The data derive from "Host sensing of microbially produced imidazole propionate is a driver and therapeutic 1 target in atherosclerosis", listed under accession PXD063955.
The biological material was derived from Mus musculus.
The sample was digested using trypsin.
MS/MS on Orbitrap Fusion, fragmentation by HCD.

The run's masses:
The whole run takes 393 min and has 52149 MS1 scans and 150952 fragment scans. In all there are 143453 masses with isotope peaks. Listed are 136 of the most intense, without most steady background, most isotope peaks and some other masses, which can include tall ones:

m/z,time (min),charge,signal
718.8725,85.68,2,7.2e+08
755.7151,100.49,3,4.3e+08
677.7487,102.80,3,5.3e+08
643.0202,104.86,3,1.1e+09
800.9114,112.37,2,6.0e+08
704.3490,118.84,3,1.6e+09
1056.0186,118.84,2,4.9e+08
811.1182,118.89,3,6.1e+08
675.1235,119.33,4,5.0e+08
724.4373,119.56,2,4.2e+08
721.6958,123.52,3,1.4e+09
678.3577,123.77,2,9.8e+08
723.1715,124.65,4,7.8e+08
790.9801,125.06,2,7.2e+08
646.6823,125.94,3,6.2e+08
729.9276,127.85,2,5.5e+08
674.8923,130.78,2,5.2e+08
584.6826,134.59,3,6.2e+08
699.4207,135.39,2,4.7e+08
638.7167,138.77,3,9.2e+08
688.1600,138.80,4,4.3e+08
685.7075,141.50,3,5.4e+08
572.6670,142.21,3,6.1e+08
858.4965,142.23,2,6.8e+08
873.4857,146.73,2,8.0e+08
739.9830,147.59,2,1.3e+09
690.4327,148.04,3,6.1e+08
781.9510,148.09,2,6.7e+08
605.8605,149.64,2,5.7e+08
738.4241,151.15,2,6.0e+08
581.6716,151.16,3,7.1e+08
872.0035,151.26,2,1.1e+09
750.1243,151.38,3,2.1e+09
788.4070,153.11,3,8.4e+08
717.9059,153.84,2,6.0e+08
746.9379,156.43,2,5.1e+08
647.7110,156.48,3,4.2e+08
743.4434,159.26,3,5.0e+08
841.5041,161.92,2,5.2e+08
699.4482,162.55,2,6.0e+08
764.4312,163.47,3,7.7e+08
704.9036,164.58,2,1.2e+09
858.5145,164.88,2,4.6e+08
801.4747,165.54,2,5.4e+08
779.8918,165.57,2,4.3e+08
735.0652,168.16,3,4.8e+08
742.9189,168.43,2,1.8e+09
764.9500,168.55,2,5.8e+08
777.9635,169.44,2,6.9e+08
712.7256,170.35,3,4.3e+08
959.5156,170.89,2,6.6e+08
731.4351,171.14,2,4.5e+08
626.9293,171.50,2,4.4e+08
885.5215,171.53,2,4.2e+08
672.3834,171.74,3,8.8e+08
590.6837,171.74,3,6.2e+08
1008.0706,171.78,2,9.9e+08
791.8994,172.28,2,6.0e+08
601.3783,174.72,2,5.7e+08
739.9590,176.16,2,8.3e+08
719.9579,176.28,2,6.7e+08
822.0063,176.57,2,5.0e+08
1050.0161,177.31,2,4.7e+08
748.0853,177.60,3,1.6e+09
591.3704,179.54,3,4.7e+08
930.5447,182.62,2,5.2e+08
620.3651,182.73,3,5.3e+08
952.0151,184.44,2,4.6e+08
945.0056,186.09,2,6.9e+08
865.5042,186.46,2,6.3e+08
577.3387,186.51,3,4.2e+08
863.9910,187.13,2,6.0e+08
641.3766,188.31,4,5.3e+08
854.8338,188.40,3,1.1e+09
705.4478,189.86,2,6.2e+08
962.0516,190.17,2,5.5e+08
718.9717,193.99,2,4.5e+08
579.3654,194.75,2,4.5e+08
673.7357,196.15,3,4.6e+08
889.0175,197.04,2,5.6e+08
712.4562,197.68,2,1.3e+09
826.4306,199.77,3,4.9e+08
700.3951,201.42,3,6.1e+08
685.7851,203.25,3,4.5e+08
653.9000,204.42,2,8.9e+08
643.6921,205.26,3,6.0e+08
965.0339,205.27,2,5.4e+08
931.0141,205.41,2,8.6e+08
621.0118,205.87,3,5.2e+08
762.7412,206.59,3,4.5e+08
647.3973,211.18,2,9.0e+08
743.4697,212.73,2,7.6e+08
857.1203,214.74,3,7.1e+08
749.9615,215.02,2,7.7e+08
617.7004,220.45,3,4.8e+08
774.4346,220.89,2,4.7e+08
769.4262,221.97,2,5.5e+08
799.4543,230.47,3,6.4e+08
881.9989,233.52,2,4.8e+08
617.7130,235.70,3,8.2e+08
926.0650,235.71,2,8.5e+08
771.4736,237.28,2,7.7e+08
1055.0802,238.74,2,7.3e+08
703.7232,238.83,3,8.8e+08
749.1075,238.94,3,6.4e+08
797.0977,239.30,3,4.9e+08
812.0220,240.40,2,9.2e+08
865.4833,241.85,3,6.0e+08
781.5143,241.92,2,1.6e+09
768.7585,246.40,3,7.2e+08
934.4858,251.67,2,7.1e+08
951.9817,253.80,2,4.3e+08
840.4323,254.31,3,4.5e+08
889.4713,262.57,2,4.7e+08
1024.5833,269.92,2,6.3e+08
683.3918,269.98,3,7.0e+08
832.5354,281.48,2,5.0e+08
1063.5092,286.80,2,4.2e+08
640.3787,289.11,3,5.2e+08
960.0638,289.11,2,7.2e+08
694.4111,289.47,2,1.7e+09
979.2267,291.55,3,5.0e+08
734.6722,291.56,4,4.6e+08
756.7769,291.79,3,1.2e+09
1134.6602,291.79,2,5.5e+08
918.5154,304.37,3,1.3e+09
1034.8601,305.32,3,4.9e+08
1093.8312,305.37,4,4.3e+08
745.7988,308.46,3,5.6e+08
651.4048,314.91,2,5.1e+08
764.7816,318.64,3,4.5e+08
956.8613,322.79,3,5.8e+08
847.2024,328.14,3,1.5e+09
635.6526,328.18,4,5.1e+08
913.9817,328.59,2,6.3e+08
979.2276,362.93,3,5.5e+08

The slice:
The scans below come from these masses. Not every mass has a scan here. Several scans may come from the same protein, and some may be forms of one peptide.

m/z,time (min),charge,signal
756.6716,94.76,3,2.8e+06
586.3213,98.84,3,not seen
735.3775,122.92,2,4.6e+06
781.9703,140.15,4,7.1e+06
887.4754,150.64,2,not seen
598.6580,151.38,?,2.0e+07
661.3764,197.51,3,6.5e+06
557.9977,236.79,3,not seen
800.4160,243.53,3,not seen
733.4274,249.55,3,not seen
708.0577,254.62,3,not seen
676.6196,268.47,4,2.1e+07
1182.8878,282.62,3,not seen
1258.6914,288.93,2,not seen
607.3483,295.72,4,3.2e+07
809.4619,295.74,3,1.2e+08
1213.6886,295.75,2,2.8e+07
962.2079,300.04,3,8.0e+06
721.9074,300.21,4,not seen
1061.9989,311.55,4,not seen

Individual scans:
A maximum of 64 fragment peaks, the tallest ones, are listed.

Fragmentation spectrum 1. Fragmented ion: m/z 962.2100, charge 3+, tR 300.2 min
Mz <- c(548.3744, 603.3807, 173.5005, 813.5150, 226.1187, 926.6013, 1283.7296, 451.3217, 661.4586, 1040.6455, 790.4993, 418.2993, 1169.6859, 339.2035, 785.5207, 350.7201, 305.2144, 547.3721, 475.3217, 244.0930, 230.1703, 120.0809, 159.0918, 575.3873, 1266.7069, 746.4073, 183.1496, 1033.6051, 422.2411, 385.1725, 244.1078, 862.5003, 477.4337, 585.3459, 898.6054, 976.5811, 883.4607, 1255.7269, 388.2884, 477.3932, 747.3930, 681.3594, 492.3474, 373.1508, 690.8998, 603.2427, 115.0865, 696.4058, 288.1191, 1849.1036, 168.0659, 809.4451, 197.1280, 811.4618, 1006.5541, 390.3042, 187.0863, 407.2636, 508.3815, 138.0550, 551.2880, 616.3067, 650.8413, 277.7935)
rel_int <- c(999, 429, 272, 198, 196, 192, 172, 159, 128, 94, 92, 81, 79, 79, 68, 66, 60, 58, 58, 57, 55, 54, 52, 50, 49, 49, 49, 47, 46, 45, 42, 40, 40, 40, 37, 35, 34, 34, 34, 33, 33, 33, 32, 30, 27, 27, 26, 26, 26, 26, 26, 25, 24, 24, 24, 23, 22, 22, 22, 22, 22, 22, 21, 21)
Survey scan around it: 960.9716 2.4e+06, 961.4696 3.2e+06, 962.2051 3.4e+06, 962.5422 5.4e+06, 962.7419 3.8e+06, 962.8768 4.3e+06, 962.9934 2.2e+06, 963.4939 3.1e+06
Matched peaks:
y2+ 548.3744
b3+ 603.3807
b5+ 813.5150
internal-QP 226.1187
b6+ 926.6013
b9+ 1283.7296
y1+ 451.3217
y3+ 661.4586
b7+ 1040.6455
y4+ 790.4993
b1+ 418.2993
b8+ 1169.6859
internal-QPL 339.2035
a5+ 785.5207
whole tag 305.2144
b2+ 475.3217
internal-NE 244.0930
immonium W 159.0918
a3+ 575.3873
b9-NH3+ 1266.7069
y6+ 1033.6051
internal-GW 244.1078
a6+ 898.6054
y5+ 976.5811
internal-PLLNEN 681.3594
internal-EGW 373.1508
internal-TEG 288.1191
a1+ 390.3042
Peptide candidates: {"(tmtpro)-LGQPLLNENPQLTEGWEIPK(tmtpro)": 0.99}

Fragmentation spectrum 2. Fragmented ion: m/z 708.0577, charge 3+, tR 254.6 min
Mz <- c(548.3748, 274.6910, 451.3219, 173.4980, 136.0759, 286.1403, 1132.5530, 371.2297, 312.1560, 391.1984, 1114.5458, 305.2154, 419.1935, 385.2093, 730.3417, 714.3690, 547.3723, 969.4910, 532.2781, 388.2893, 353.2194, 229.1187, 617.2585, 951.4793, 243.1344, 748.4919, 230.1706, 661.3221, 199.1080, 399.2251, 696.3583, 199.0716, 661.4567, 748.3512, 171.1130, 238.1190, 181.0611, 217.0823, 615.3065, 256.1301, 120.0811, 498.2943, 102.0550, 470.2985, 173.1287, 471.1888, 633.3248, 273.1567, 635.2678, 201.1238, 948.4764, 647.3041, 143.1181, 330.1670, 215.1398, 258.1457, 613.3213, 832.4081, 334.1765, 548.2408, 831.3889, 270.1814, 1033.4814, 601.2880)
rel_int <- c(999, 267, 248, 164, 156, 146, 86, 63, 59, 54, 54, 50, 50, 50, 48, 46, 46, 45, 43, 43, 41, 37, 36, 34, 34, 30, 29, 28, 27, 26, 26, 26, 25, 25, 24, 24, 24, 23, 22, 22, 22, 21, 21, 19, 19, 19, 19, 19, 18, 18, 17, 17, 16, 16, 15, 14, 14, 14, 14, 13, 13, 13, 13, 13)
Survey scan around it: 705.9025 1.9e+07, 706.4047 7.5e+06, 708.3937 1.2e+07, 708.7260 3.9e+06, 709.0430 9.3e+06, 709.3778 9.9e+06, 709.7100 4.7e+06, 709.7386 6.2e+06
Matched peaks:
y2+ 548.3748
y2++ 274.6910
y1+ 451.3219
immonium Y 136.0759
b3+ 286.1403
b11+ 1132.5530
a4+ 371.2297
internal-IES-H2O 312.1560
b11-H2O+ 1114.5458
whole tag 305.2154
internal-PTGY 419.1935
internal-DGLV 385.2093
b7+ 714.3690
b10+ 969.4910
internal-PTGYI 532.2781
b2+ 229.1187
b10-H2O+ 951.4793
internal-IE 243.1344
y4+ 748.4919
internal-PTGYIE 661.3221
internal-TP 199.1080
b4+ 399.2251
b7-H2O+ 696.3583
internal-DT-H2O 199.0716
y3+ 661.4567
internal-GL 171.1130
internal-PTG-H2O 238.1190
internal-DT 217.0823
internal-PTG 256.1301
b5+ 498.2943
immonium E 102.0550
a5+ 470.2985
a2+ 201.1238
internal-GL-CO 143.1181
internal-IES 330.1670
internal-IE-CO 215.1398
a3+ 258.1457
b6+ 613.3213
internal-GYI 334.1765
internal-GLV 270.1814
Peptide candidates: {"LDGLVDTPTGYIESLPK(tmtpro)": 0.99}

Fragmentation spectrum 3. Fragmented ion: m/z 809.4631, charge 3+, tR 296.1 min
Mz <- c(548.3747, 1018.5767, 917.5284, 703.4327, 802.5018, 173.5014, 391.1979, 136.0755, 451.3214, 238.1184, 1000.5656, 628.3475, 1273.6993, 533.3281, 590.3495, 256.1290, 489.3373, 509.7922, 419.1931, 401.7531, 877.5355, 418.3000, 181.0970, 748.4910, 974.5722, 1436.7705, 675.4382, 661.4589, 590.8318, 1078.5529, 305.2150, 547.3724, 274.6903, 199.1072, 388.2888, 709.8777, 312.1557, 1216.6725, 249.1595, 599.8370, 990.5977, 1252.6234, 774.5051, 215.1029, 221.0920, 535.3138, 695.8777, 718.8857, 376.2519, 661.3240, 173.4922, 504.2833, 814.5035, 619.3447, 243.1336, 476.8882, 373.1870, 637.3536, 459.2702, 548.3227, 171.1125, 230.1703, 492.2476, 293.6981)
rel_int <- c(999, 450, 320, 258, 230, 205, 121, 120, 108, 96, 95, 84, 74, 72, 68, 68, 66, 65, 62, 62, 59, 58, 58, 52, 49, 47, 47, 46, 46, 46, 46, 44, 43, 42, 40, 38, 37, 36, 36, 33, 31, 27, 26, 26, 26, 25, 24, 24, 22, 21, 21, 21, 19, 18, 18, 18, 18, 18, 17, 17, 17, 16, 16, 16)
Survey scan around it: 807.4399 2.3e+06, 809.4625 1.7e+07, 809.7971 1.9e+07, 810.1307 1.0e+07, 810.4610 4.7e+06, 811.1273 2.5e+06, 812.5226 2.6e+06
Compared with scan 2, this peptide measures about 304.22 Da heavier. Recurring here: scan 2's y1+, y2+, y2++, y3+ and y4+. Shifted by that mass: that scan's b2+ to 533.3281, b3+ to 590.3495, b4+ to 703.4327, b5+ to 802.5018, b6+ to 917.5284.
Matched peaks:
y2+ 548.3747
b7+ 1018.5767
b6+ 917.5284
b4+ 703.4327
b5+ 802.5018
immonium Y 136.0755
y1+ 451.3214
internal-PTG-H2O 238.1184
b7-H2O+ 1000.5656
b10+ 1273.6993
b2+ 533.3281
b3+ 590.3495
internal-PTG 256.1290
internal-PTGY 419.1931
y5+ 877.5355
b1+ 418.3000
internal-TP-H2O 181.0970
y4+ 748.4910
b11+ 1436.7705
a4+ 675.4382
y3+ 661.4589
whole tag 305.2150
y2++ 274.6903
internal-TP 199.1072
b9+ 1216.6725
a5+ 774.5051
internal-VD 215.1029
internal-GY 221.0920
internal-PTGYIE 661.3240
internal-IE 243.1336
internal-GL 171.1125
Peptide candidates: {"(tmtpro)-LDGLVDTPTGYIESLPK(tmtpro)": 0.99}

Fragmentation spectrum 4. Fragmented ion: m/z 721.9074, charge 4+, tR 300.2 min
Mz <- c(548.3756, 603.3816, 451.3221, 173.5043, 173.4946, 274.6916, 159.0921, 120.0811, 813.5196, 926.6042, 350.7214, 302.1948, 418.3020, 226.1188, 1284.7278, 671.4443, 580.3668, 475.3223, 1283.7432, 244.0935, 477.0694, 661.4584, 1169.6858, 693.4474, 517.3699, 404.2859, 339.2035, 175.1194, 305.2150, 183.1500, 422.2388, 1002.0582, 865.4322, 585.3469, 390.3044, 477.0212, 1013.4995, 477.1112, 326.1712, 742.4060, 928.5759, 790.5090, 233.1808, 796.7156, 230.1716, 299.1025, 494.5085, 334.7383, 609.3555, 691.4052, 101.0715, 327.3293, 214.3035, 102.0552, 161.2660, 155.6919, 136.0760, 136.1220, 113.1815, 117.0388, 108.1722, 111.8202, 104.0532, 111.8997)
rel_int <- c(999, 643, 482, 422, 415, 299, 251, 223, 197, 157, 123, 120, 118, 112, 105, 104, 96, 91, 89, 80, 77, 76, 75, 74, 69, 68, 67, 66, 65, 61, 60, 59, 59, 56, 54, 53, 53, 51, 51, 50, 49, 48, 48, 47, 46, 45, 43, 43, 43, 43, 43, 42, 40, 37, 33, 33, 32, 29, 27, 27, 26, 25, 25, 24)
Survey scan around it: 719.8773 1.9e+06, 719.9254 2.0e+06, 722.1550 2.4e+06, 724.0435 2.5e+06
The same neutral mass as scan 1, at another charge and at about the same time. Recurring here: scan 1's b5+, b6+, b8+, b9+, y1+, y2+, y3+ and y4+.
Matched peaks:
y2+ 548.3756
b3+ 603.3816
y1+ 451.3221
y2++ 274.6916
immonium W 159.0921
b5+ 813.5196
b6+ 926.6042
b1+ 418.3020
internal-QP 226.1188
b2+ 475.3223
b9+ 1283.7432
internal-NE 244.0935
y3+ 661.4584
b8+ 1169.6858
internal-QPL 339.2035
whole tag 305.2150
a1+ 390.3044
y4+ 790.5090
immonium Q 101.0715
immonium E 102.0552
Peptide candidates: {"(tmtpro)-LGQPLLNENPQLTEGWEIPK(tmtpro)": 0.99}

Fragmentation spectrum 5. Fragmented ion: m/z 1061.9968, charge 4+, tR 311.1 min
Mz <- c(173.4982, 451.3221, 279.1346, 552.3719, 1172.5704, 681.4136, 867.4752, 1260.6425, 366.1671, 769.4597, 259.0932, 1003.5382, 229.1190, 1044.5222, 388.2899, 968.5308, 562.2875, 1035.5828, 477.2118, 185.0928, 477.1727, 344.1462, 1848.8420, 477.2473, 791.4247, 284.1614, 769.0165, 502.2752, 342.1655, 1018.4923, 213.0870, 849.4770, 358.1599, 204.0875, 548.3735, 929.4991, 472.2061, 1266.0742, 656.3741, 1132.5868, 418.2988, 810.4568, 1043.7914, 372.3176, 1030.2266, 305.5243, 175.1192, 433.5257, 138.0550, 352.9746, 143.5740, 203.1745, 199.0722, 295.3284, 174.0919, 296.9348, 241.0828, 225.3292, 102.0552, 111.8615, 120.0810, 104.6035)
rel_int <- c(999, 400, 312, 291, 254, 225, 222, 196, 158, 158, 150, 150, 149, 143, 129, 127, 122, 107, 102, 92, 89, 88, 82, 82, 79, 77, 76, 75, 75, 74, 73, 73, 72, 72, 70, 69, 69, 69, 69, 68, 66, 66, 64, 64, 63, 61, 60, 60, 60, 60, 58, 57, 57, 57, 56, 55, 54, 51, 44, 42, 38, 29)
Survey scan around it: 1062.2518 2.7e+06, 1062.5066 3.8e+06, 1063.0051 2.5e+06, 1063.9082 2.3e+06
Matched peaks:
y1+ 451.3221
y2+ 552.3719
y3+ 681.4136
y5+ 867.4752
b8+ 1260.6425
b6+ 1003.5382
y6+ 968.5308
internal-DID 344.1462
internal-DNK(tmtpro)E 791.4247
b6++ 502.2752
b3+ 342.1655
y5-H2O+ 849.4770
internal-ELD 358.1599
internal-LDQD 472.2061
b7+ 1132.5868
y4+ 810.4568
immonium E 102.0552
Peptide candidates: {"(ac)-ADIDNK(tmtpro)EQSELDQDLEDVEEVEEEETGEETK(tmtpro)": 0.90}

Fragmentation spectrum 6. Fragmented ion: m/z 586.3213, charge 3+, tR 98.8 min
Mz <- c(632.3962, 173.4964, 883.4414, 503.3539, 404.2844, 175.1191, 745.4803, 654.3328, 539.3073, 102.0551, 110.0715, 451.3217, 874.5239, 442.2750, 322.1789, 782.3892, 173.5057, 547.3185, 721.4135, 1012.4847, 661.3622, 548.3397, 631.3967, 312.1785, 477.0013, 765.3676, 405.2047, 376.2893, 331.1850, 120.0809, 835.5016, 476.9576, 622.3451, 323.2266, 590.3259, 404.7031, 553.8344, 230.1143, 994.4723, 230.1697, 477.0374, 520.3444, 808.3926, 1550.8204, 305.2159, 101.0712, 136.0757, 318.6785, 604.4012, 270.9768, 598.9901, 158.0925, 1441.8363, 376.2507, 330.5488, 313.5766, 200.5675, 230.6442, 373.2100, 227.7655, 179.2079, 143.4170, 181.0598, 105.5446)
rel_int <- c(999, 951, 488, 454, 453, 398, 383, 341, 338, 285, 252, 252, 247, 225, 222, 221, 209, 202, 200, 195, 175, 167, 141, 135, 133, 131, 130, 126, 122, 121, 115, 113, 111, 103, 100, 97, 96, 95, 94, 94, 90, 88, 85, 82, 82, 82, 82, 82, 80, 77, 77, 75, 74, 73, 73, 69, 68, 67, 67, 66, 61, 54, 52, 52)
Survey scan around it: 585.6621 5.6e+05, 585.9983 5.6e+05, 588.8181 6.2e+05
Matched peaks:
b3+ 632.3962
y7+ 883.4414
b2+ 503.3539
b1+ 404.2844
y1+ 175.1191
b4+ 745.4803
y5+ 654.3328
y4+ 539.3073
immonium E 102.0551
immonium H 110.0715
b5+ 874.5239
y6+ 782.3892
y8+ 1012.4847
y2+ 312.1785
y6-NH3+ 765.3676
a1+ 376.2893
internal-TQ 230.1143
y8-H2O+ 994.4723
whole tag 305.2159
immonium Q 101.0712
a3+ 604.4012
y1-NH3+ 158.0925
Peptide candidates: {"(tmtpro)-VVELETQDNIHR": 0.99}

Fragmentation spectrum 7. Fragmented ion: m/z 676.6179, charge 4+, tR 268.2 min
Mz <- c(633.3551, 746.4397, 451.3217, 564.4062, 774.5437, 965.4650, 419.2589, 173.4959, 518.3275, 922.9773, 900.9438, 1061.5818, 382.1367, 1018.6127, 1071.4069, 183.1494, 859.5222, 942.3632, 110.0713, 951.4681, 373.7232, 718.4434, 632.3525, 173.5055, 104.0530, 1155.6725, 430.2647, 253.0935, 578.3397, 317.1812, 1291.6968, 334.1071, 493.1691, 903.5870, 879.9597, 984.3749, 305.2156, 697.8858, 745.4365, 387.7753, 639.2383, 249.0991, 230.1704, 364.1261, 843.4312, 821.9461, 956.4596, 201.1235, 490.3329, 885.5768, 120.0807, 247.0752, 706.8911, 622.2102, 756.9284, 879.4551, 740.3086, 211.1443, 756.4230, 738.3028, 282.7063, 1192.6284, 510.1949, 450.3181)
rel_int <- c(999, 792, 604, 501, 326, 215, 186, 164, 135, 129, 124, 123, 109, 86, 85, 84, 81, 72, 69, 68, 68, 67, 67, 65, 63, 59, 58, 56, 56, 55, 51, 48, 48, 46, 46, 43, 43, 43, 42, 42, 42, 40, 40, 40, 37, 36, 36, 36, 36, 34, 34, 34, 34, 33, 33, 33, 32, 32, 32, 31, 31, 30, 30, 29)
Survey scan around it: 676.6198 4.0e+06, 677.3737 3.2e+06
Matched peaks:
b3+ 633.3551
b4+ 746.4397
y1+ 451.3217
y2+ 564.4062
y4+ 774.5437
b14++ 965.4650
b1+ 419.2589
b2+ 518.3275
y13++ 922.9773
b13++ 900.9438
b7+ 1061.5818
internal-EHD 382.1367
y6+ 1018.6127
internal-PI-CO 183.1494
b5+ 859.5222
immonium H 110.0713
a4+ 718.4434
immonium M 104.0530
y7+ 1155.6725
internal-HD 253.0935
y7++ 578.3397
b9+ 1291.6968
internal-SDM 334.1071
y5+ 903.5870
y12++ M+1 879.9597
whole tag 305.2156
y9-H2O++ 697.8858
y4++ 387.7753
internal-EHD-H2O 364.1261
b12++ 843.4312
y11++ 821.9461
b14-H2O++ 956.4596
internal-LS 201.1235
a2+ 490.3329
y5-H2O+ 885.5768
internal-DM 247.0752
y9++ 706.8911
y10++ M+1 756.9284
y12++ 879.4551
internal-PI 211.1443
y10++ 756.4230
y2++ 282.7063
b8+ 1192.6284
internal-QEHD 510.1949
Peptide candidates: {"(tmtpro)-NVDLLSDMVQEHDEPILK(tmtpro)": 0.99}

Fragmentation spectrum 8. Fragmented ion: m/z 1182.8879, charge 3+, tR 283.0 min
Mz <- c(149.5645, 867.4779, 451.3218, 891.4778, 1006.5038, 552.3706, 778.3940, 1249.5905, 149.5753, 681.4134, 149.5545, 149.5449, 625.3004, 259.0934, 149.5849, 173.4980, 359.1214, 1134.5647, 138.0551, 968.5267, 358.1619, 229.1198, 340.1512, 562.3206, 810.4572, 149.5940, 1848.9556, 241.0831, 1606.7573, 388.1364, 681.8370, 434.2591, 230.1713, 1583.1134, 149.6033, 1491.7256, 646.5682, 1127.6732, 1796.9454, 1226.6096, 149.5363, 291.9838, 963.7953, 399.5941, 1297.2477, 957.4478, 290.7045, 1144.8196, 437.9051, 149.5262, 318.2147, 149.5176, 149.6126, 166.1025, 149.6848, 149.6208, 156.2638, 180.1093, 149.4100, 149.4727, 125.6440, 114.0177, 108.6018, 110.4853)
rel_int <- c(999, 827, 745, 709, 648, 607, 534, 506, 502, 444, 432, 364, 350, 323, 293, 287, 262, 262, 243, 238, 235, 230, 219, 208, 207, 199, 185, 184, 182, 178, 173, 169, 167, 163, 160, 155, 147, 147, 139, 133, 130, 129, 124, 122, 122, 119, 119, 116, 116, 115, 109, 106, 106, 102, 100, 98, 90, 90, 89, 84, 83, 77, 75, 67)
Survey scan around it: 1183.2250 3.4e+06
Relative to scan 5, the neutral mass is about 698.32 Da lighter. The peaks in common include that scan's y1+, y2+, y3+, y4+, y5+ and y6+. Moved by the same mass: scan 5's b7+ to 434.2591 (b1+ here), b8+ to 562.3206 (b2+ here).
Matched peaks:
y5+ 867.4779
y1+ 451.3218
b5+ 891.4778
b6+ 1006.5038
y2+ 552.3706
b4+ 778.3940
b8+ 1249.5905
y3+ 681.4134
internal-EE 259.0934
internal-DQD 359.1214
b7+ 1134.5647
y6+ 968.5267
internal-ELD 358.1619
internal-LD 229.1198
internal-ELD-H2O 340.1512
b2+ 562.3206
y4+ 810.4572
internal-EE-H2O 241.0831
b11+ 1606.7573
internal-EEE 388.1364
b1+ 434.2591
b10+ 1491.7256
y8+ 1226.6096
Peptide candidates: {"(tmtpro)-EQSELDQDLEDVEEVEEEETGEETK(tmtpro)": 0.99}

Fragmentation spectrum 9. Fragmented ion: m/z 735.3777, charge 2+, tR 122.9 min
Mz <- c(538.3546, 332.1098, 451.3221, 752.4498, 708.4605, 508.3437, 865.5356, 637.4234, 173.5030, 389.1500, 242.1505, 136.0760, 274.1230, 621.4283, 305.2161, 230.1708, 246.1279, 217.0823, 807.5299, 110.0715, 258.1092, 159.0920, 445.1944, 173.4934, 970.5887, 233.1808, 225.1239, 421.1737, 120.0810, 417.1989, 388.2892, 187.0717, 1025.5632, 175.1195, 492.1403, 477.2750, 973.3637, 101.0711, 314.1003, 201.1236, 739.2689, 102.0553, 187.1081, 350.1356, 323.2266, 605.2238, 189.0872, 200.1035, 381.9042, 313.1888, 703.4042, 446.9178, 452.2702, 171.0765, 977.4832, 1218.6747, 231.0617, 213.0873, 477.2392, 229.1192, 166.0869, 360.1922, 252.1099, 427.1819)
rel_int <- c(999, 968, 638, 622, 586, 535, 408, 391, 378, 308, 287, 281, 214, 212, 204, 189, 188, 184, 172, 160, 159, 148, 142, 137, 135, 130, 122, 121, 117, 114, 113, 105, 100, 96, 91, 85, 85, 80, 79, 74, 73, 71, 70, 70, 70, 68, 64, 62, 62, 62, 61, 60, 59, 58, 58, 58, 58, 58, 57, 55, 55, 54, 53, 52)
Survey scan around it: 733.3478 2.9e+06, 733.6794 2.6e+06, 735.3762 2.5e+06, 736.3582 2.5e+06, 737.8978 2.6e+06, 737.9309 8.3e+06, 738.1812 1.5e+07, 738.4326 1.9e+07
Matched peaks:
y2+ 538.3546
b3+ 332.1098
y1+ 451.3221
y4+ 752.4498
y5+ 865.5356
y3+ 637.4234
internal-DLC(cam) 389.1500
internal-LC(cam) 274.1230
whole tag 305.2161
internal-LC(cam)-CO 246.1279
b2+ 217.0823
b4+ 445.1944
a4+ 417.1989
y6+ 1025.5632
b3-H2O+ 314.1003
internal-DL-CO 201.1236
internal-VS 187.1081
b5+ 605.2238
a2+ 189.0872
internal-DD 231.0617
internal-DL 229.1192
b4-H2O+ 427.1819
Peptide candidates: {"TDDLC(cam)LDVSK(tmtpro)": 0.99}

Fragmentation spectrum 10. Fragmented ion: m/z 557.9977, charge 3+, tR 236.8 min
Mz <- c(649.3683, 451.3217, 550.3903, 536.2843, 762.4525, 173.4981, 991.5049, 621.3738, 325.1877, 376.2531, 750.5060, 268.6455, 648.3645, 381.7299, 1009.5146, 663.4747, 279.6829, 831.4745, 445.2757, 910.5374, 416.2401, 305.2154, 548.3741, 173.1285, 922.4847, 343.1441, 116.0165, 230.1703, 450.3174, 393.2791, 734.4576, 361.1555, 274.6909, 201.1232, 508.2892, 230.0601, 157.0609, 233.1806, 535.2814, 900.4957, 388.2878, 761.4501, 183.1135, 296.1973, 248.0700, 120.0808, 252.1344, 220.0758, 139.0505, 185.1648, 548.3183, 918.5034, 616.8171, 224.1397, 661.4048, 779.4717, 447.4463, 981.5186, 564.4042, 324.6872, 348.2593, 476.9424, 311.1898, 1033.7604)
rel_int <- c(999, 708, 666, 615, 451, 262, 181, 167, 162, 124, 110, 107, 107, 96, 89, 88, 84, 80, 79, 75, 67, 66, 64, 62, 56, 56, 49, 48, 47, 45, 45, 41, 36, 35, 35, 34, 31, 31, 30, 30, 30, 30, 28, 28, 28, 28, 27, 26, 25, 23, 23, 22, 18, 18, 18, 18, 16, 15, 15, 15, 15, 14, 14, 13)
Matched peaks:
b3+ 649.3683
y1+ 451.3217
y2+ 550.3903
b2+ 536.2843
b4+ 762.4525
b6-H2O+ 991.5049
a3+ 621.3738
b1+ 376.2531
y4+ 750.5060
b6+ 1009.5146
y3+ 663.4747
y5+ 910.5374
whole tag 305.2154
internal-SL-CO 173.1285
b5+ 922.4847
internal-LC(cam)S-H2O 343.1441
a4+ 734.4576
internal-LC(cam)S 361.1555
internal-SL 201.1232
a2+ 508.2892
internal-C(cam)S-H2O 230.0601
internal-SL-H2O 183.1135
internal-C(cam)S 248.0700
internal-C(cam)S-CO 220.0758
a6+ 981.5186
a1+ 348.2593
Peptide candidates: {"(tmtpro)-AC(cam)LLC(cam)SLVK(tmtpro)": 0.99}

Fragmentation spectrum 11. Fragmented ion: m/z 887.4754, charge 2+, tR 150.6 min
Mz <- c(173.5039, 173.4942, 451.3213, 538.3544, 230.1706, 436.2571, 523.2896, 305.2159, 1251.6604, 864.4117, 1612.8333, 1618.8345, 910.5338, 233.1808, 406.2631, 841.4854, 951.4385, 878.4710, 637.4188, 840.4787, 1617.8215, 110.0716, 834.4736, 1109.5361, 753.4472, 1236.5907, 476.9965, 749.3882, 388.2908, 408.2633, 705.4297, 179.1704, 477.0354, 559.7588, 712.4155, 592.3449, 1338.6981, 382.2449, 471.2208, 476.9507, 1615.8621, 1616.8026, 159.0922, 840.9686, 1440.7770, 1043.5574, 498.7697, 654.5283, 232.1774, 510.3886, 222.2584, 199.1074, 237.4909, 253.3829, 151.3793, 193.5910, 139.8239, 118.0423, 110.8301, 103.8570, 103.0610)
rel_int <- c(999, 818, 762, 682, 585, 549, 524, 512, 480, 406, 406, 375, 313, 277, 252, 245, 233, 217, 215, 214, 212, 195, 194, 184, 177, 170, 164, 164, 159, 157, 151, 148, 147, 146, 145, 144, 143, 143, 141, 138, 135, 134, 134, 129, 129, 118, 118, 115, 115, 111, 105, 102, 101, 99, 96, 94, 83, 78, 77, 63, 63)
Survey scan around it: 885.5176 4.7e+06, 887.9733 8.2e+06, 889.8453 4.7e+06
Matched peaks:
y1+ 451.3213
y2+ 538.3544
b1+ 436.2571
b2+ 523.2896
whole tag 305.2159
y8+ 1251.6604
b5+ 864.4117
y5+ 910.5338
b6+ 951.4385
p-H2O++ 878.4710
y3+ 637.4188
b8+ 1236.5907
b4+ 749.3882
a1+ 408.2633
a3+ 592.3449
y9+ 1338.6981
immonium W 159.0922
Peptide candidates: {"(tmtpro)-MSPEDSWVSK(tmtpro)": 0.99}

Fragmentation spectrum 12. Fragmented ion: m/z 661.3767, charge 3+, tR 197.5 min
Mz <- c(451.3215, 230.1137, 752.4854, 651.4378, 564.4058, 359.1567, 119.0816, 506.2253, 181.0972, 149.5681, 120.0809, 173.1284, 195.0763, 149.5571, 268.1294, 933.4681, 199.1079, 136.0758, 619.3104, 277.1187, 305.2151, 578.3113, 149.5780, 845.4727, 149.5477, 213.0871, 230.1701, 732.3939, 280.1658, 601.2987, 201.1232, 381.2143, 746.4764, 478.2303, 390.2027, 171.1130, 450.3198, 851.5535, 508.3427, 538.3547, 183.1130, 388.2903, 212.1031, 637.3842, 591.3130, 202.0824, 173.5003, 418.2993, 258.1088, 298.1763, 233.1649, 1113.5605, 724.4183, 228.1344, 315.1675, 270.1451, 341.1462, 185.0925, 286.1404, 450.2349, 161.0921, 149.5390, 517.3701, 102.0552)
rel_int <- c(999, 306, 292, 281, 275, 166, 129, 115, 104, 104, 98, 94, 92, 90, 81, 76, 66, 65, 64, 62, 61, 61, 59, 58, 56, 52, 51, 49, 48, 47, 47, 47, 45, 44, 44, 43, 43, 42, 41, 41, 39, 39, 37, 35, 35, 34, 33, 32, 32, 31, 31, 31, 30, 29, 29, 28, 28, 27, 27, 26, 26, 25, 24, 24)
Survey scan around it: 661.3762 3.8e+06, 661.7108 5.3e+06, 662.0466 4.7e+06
Matched peaks:
y1+ 451.3215
b2+ 230.1137
y4+ 752.4854
y3+ 651.4378
y2+ 564.4058
b3+ 359.1567
b4+ 506.2253
internal-PT-H2O 181.0972
immonium F 120.0809
internal-TV-CO 173.1284
internal-SPT-H2O 268.1294
b8+ 933.4681
internal-PT 199.1079
b5+ 619.3104
internal-EF 277.1187
whole tag 305.2151
b2-NH3+ 213.0871
b6+ 732.3939
internal-PTV-H2O 280.1658
b5-H2O+ 601.2987
internal-TV 201.1232
a4+ 478.2303
internal-EFI 390.2027
internal-PT-CO 171.1130
y5+ 851.5535
internal-TV-H2O 183.1130
b2-H2O+ 212.1031
a5+ 591.3130
internal-NS 202.0824
internal-QE 258.1088
internal-PTV 298.1763
b10-H2O+ 1113.5605
internal-LN 228.1344
internal-LNS 315.1675
b3-H2O+ 341.1462
internal-SP 185.0925
internal-SPT 286.1404
immonium E 102.0552
Peptide candidates: {"TQEFILNSPTVTSIK(tmtpro)": 0.99}

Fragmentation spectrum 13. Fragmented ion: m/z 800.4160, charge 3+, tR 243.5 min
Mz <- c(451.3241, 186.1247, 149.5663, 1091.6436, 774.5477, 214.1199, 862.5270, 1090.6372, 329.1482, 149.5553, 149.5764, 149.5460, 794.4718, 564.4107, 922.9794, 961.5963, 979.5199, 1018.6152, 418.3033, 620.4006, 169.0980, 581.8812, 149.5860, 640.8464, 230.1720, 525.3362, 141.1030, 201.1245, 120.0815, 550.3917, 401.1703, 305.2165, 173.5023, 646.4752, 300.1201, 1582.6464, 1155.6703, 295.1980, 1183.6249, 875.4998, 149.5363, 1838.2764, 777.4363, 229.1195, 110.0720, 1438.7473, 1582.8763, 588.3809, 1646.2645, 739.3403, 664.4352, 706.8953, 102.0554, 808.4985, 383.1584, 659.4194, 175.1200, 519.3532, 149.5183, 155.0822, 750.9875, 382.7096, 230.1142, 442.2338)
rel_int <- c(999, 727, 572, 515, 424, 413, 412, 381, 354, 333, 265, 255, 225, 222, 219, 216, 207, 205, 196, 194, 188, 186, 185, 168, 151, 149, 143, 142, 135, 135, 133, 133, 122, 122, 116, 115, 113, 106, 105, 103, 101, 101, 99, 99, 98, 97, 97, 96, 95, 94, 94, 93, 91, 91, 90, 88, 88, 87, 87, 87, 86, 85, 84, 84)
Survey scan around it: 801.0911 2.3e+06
Compared with scan 7, the neutral mass is about 304.22 Da lighter. Recurring here: scan 7's y1+, y2+, y4+, y6+, y7+, y9++ and y13++. Shifted by that mass: that scan's b3+ to 329.1482, b4+ to 442.2338.
Matched peaks:
y1+ 451.3241
a2+ 186.1247
y4+ 774.5477
b2+ 214.1199
b3+ 329.1482
y2+ 564.4107
y13++ 922.9794
y14++ 979.5199
y6+ 1018.6152
whole tag 305.2165
y7+ 1155.6703
immonium H 110.0720
y9++ 706.8953
immonium E 102.0554
b4+ 442.2338
Peptide candidates: {"NVDLLSDMVQEHDEPILK(tmtpro)": 0.99}

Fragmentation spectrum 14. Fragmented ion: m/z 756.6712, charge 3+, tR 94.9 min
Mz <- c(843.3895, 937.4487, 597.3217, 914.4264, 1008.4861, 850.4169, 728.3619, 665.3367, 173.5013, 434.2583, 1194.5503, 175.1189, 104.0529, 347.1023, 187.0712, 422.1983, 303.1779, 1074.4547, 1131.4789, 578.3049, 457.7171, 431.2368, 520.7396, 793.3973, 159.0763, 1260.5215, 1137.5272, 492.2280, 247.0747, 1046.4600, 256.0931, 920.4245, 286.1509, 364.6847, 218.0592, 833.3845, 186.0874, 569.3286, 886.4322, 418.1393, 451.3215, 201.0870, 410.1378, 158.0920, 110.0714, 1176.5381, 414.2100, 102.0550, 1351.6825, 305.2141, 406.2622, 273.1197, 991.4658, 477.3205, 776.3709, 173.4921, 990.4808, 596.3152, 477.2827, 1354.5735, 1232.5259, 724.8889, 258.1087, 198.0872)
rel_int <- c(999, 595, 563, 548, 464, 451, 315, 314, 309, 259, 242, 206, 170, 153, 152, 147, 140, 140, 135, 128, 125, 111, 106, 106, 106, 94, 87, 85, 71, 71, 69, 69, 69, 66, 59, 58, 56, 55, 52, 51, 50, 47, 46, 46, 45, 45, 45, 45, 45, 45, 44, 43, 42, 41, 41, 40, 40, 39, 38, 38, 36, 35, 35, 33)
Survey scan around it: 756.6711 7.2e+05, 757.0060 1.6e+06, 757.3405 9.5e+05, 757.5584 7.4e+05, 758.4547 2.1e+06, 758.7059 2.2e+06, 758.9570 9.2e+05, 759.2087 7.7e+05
Matched peaks:
b4+ 843.3895
y8+ 937.4487
b2+ 597.3217
b5+ 914.4264
y9+ 1008.4861
y7+ 850.4169
b3+ 728.3619
y5+ 665.3367
b1+ 434.2583
y11+ 1194.5503
y1+ 175.1189
immonium M 104.0529
internal-DAC(cam) 347.1023
internal-DA 187.0712
y2+ 303.1779
b6+ 1074.4547
b7+ 1131.4789
y4+ 578.3049
y3+ 431.2368
y6+ 793.3973
internal-AS 159.0763
b8+ 1260.5215
y10+ 1137.5272
internal-MD 247.0747
a6+ 1046.4600
y8-NH3+ 920.4245
y2-NH3+ 286.1509
internal-C(cam)G 218.0592
y7-NH3+ 833.3845
internal-GQ 186.0874
a2+ 569.3286
a5+ 886.4322
internal-AC(cam)GE 418.1393
internal-EA 201.0870
internal-YMD 410.1378
y1-NH3+ 158.0920
y11-H2O+ 1176.5381
y3-NH3+ 414.2100
immonium E 102.0550
whole tag 305.2141
a1+ 406.2622
internal-SGQ 273.1197
y9-NH3+ 991.4658
y6-NH3+ 776.3709
y9-H2O+ 990.4808
y12+ 1354.5735
a8+ 1232.5259
internal-GEA 258.1087
Peptide candidates: {"(tmtpro)-EYMDAC(cam)GEASGQSFQQR": 0.99}

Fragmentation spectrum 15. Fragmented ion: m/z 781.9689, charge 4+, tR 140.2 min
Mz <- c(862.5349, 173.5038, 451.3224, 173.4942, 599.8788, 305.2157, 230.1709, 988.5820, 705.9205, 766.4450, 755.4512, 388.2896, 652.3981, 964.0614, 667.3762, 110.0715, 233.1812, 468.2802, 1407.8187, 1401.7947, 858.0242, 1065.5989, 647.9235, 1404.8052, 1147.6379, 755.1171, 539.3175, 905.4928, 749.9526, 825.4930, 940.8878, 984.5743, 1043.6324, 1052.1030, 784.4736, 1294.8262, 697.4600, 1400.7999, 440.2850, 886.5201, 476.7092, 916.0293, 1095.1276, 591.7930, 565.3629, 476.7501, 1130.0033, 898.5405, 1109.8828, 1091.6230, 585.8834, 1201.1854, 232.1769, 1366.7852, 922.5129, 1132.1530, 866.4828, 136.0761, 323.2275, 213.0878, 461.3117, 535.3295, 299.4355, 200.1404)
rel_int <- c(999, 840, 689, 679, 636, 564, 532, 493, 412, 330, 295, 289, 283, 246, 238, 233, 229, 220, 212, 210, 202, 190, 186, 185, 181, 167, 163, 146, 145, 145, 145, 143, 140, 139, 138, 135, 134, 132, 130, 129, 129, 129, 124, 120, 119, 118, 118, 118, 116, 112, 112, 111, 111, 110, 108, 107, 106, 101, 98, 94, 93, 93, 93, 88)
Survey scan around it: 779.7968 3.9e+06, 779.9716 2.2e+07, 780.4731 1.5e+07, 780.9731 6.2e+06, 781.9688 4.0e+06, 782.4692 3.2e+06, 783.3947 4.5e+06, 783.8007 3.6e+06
Matched peaks:
y5+ 862.5349
y1+ 451.3224
b5++ 599.8788
whole tag 305.2157
b7++ 705.9205
b4+ 766.4450
b12+++ M+1 755.4512
y3+ 652.3981
y12++ 964.0614
b3+ 667.3762
b1+ 468.2802
y10++ 858.0242
y6++ 647.9235
b12+++ 755.1171
b2+ 539.3175
y7++ 697.4600
a1+ 440.2850
y2+ 565.3629
b10++ 866.4828
immonium Y 136.0761
internal-PD 213.0878
Peptide candidates: {"(tmtpro)-YAQVK(tmtpro)PDGTYVK(tmtpro)PLSNK(tmtpro)": 0.99}

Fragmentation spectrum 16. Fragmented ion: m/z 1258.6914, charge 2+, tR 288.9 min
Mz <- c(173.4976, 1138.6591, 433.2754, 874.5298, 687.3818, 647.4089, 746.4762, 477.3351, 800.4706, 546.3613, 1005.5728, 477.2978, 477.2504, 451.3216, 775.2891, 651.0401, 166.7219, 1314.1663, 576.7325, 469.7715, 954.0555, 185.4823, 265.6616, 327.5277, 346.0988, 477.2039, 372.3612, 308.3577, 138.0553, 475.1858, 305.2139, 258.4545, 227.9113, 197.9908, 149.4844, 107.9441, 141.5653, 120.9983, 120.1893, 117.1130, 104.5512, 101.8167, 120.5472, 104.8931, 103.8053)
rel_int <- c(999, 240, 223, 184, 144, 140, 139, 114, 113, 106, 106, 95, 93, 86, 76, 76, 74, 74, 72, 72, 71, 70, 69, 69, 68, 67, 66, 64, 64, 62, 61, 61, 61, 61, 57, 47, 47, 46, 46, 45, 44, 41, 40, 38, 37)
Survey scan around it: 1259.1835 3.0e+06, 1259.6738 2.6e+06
Matched peaks:
y10+ 1138.6591
b1+ 433.2754
b5+ 874.5298
y6+ 687.3818
b3+ 647.4089
b4+ 746.4762
y7+ 800.4706
b2+ 546.3613
b6+ 1005.5728
whole tag 305.2139
Peptide candidates: {"(tmtpro)-QLTVQMMQNPQILAALQER": 0.99}

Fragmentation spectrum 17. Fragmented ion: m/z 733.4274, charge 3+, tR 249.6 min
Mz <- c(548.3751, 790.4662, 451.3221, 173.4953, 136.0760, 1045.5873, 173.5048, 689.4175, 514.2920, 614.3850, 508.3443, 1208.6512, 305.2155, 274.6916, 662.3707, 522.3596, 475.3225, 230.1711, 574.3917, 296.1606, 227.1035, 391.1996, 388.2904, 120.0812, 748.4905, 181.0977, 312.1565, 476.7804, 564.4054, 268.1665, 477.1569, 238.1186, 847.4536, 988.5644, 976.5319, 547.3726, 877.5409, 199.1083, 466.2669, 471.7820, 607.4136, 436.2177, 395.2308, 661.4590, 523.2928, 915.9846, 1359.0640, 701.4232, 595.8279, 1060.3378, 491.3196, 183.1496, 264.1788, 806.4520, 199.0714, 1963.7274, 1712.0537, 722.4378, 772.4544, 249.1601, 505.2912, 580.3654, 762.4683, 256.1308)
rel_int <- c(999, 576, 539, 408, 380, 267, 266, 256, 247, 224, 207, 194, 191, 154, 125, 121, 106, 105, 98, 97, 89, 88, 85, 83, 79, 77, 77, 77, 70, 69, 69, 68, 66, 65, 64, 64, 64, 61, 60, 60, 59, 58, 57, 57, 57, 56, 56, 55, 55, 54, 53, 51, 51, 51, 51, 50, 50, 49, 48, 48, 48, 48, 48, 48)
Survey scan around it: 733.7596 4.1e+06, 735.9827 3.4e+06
Compared with scan 2, the neutral mass is about 76.11 Da heavier. The peaks in common include scan 2's y1+, y2+, y2++, y3+ and y4+. Moved by the same mass: scan 2's b4+ to 475.3225 (b2+ here), b5+ to 574.3917 (b3+ here), b6+ to 689.4175 (b4+ here), b7+ to 790.4662 (b5+ here), b10+ to 1045.5873 (b8+ here).
Matched peaks:
y2+ 548.3751
b5+ 790.4662
y1+ 451.3221
immonium Y 136.0760
b8+ 1045.5873
b4+ 689.4175
b9+ 1208.6512
whole tag 305.2155
y2++ 274.6916
b2+ 475.3225
b3+ 574.3917
y4+ 748.4905
internal-TP-H2O 181.0977
internal-PTG-H2O 238.1186
b7+ 988.5644
y5+ 877.5409
internal-TP 199.1083
y3+ 661.4590
b5-H2O+ 772.4544
a5+ 762.4683
internal-PTG 256.1308
Peptide candidates: {"(tmtpro)-GLVDTPTGYIESLPK(tmtpro)": 0.99}

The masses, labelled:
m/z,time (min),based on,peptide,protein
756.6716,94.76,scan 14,(tmtpro)-EYMDAC(cam)GEASGQSFQQR,Zcchc8
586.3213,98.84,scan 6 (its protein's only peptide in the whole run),(tmtpro)-VVELETQDNIHR,Evi5l (rests on one peptide)
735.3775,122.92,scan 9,TDDLC(cam)LDVSK(tmtpro),Galnt1
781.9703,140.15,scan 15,(tmtpro)-YAQVK(tmtpro)PDGTYVK(tmtpro)PLSNK(tmtpro),Acox1
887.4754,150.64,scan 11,(tmtpro)-MSPEDSWVSK(tmtpro),Supt4h1a (or a close relative)
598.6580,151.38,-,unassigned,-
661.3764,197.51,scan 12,TQEFILNSPTVTSIK(tmtpro),Acox1
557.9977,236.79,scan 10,(tmtpro)-AC(cam)LLC(cam)SLVK(tmtpro),Supt4h1a (or a close relative)
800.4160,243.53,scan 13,NVDLLSDMVQEHDEPILK(tmtpro),Nap1l1
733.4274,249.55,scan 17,(tmtpro)-GLVDTPTGYIESLPK(tmtpro),Nap1l1
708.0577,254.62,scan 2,LDGLVDTPTGYIESLPK(tmtpro),Nap1l1
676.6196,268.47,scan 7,(tmtpro)-NVDLLSDMVQEHDEPILK(tmtpro),Nap1l1
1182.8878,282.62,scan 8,(tmtpro)-EQSELDQDLEDVEEVEEEETGEETK(tmtpro),Nap1l1
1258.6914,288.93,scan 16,(tmtpro)-QLTVQMMQNPQILAALQER,Nap1l1
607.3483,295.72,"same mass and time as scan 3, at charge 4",(tmtpro)-LDGLVDTPTGYIESLPK(tmtpro),Nap1l1
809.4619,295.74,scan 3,(tmtpro)-LDGLVDTPTGYIESLPK(tmtpro),Nap1l1
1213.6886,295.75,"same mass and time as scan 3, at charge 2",(tmtpro)-LDGLVDTPTGYIESLPK(tmtpro),Nap1l1
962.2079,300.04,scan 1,(tmtpro)-LGQPLLNENPQLTEGWEIPK(tmtpro),Zcchc8
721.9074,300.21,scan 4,(tmtpro)-LGQPLLNENPQLTEGWEIPK(tmtpro),Zcchc8
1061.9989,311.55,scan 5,(ac)-ADIDNK(tmtpro)EQSELDQDLEDVEEVEEEETGEETK(tmtpro),Nap1l1

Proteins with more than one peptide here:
- Scans 1, 4 and 14: 2 peptides of Zinc finger CCHC domain-containing protein 8 (Zcchc8, Q9CYA6). These scans cover residues 186-205 and 260-276 of its 709 residues.
- Scans 2, 3, 5, 7, 8, 13, 16 and 17: 6 peptides of Nucleosome assembly protein 1-like 1 (Nap1l1, P28656). These scans cover residues 2-32, 37-72 and 177-194 of its 391 residues.
- Scans 10 and 11: 2 peptides of Transcription elongation factor SPT4-A (Supt4h1a, P63271). These scans cover residues 15-23 and 64-73 of its 117 residues. Each could also come from a close relative.
- Scans 12 and 15: 2 peptides of Peroxisomal acyl-coenzyme A oxidase 1 (Acox1, Q9R0H0). These scans cover residues 160-174 and 256-272 of its 661 residues.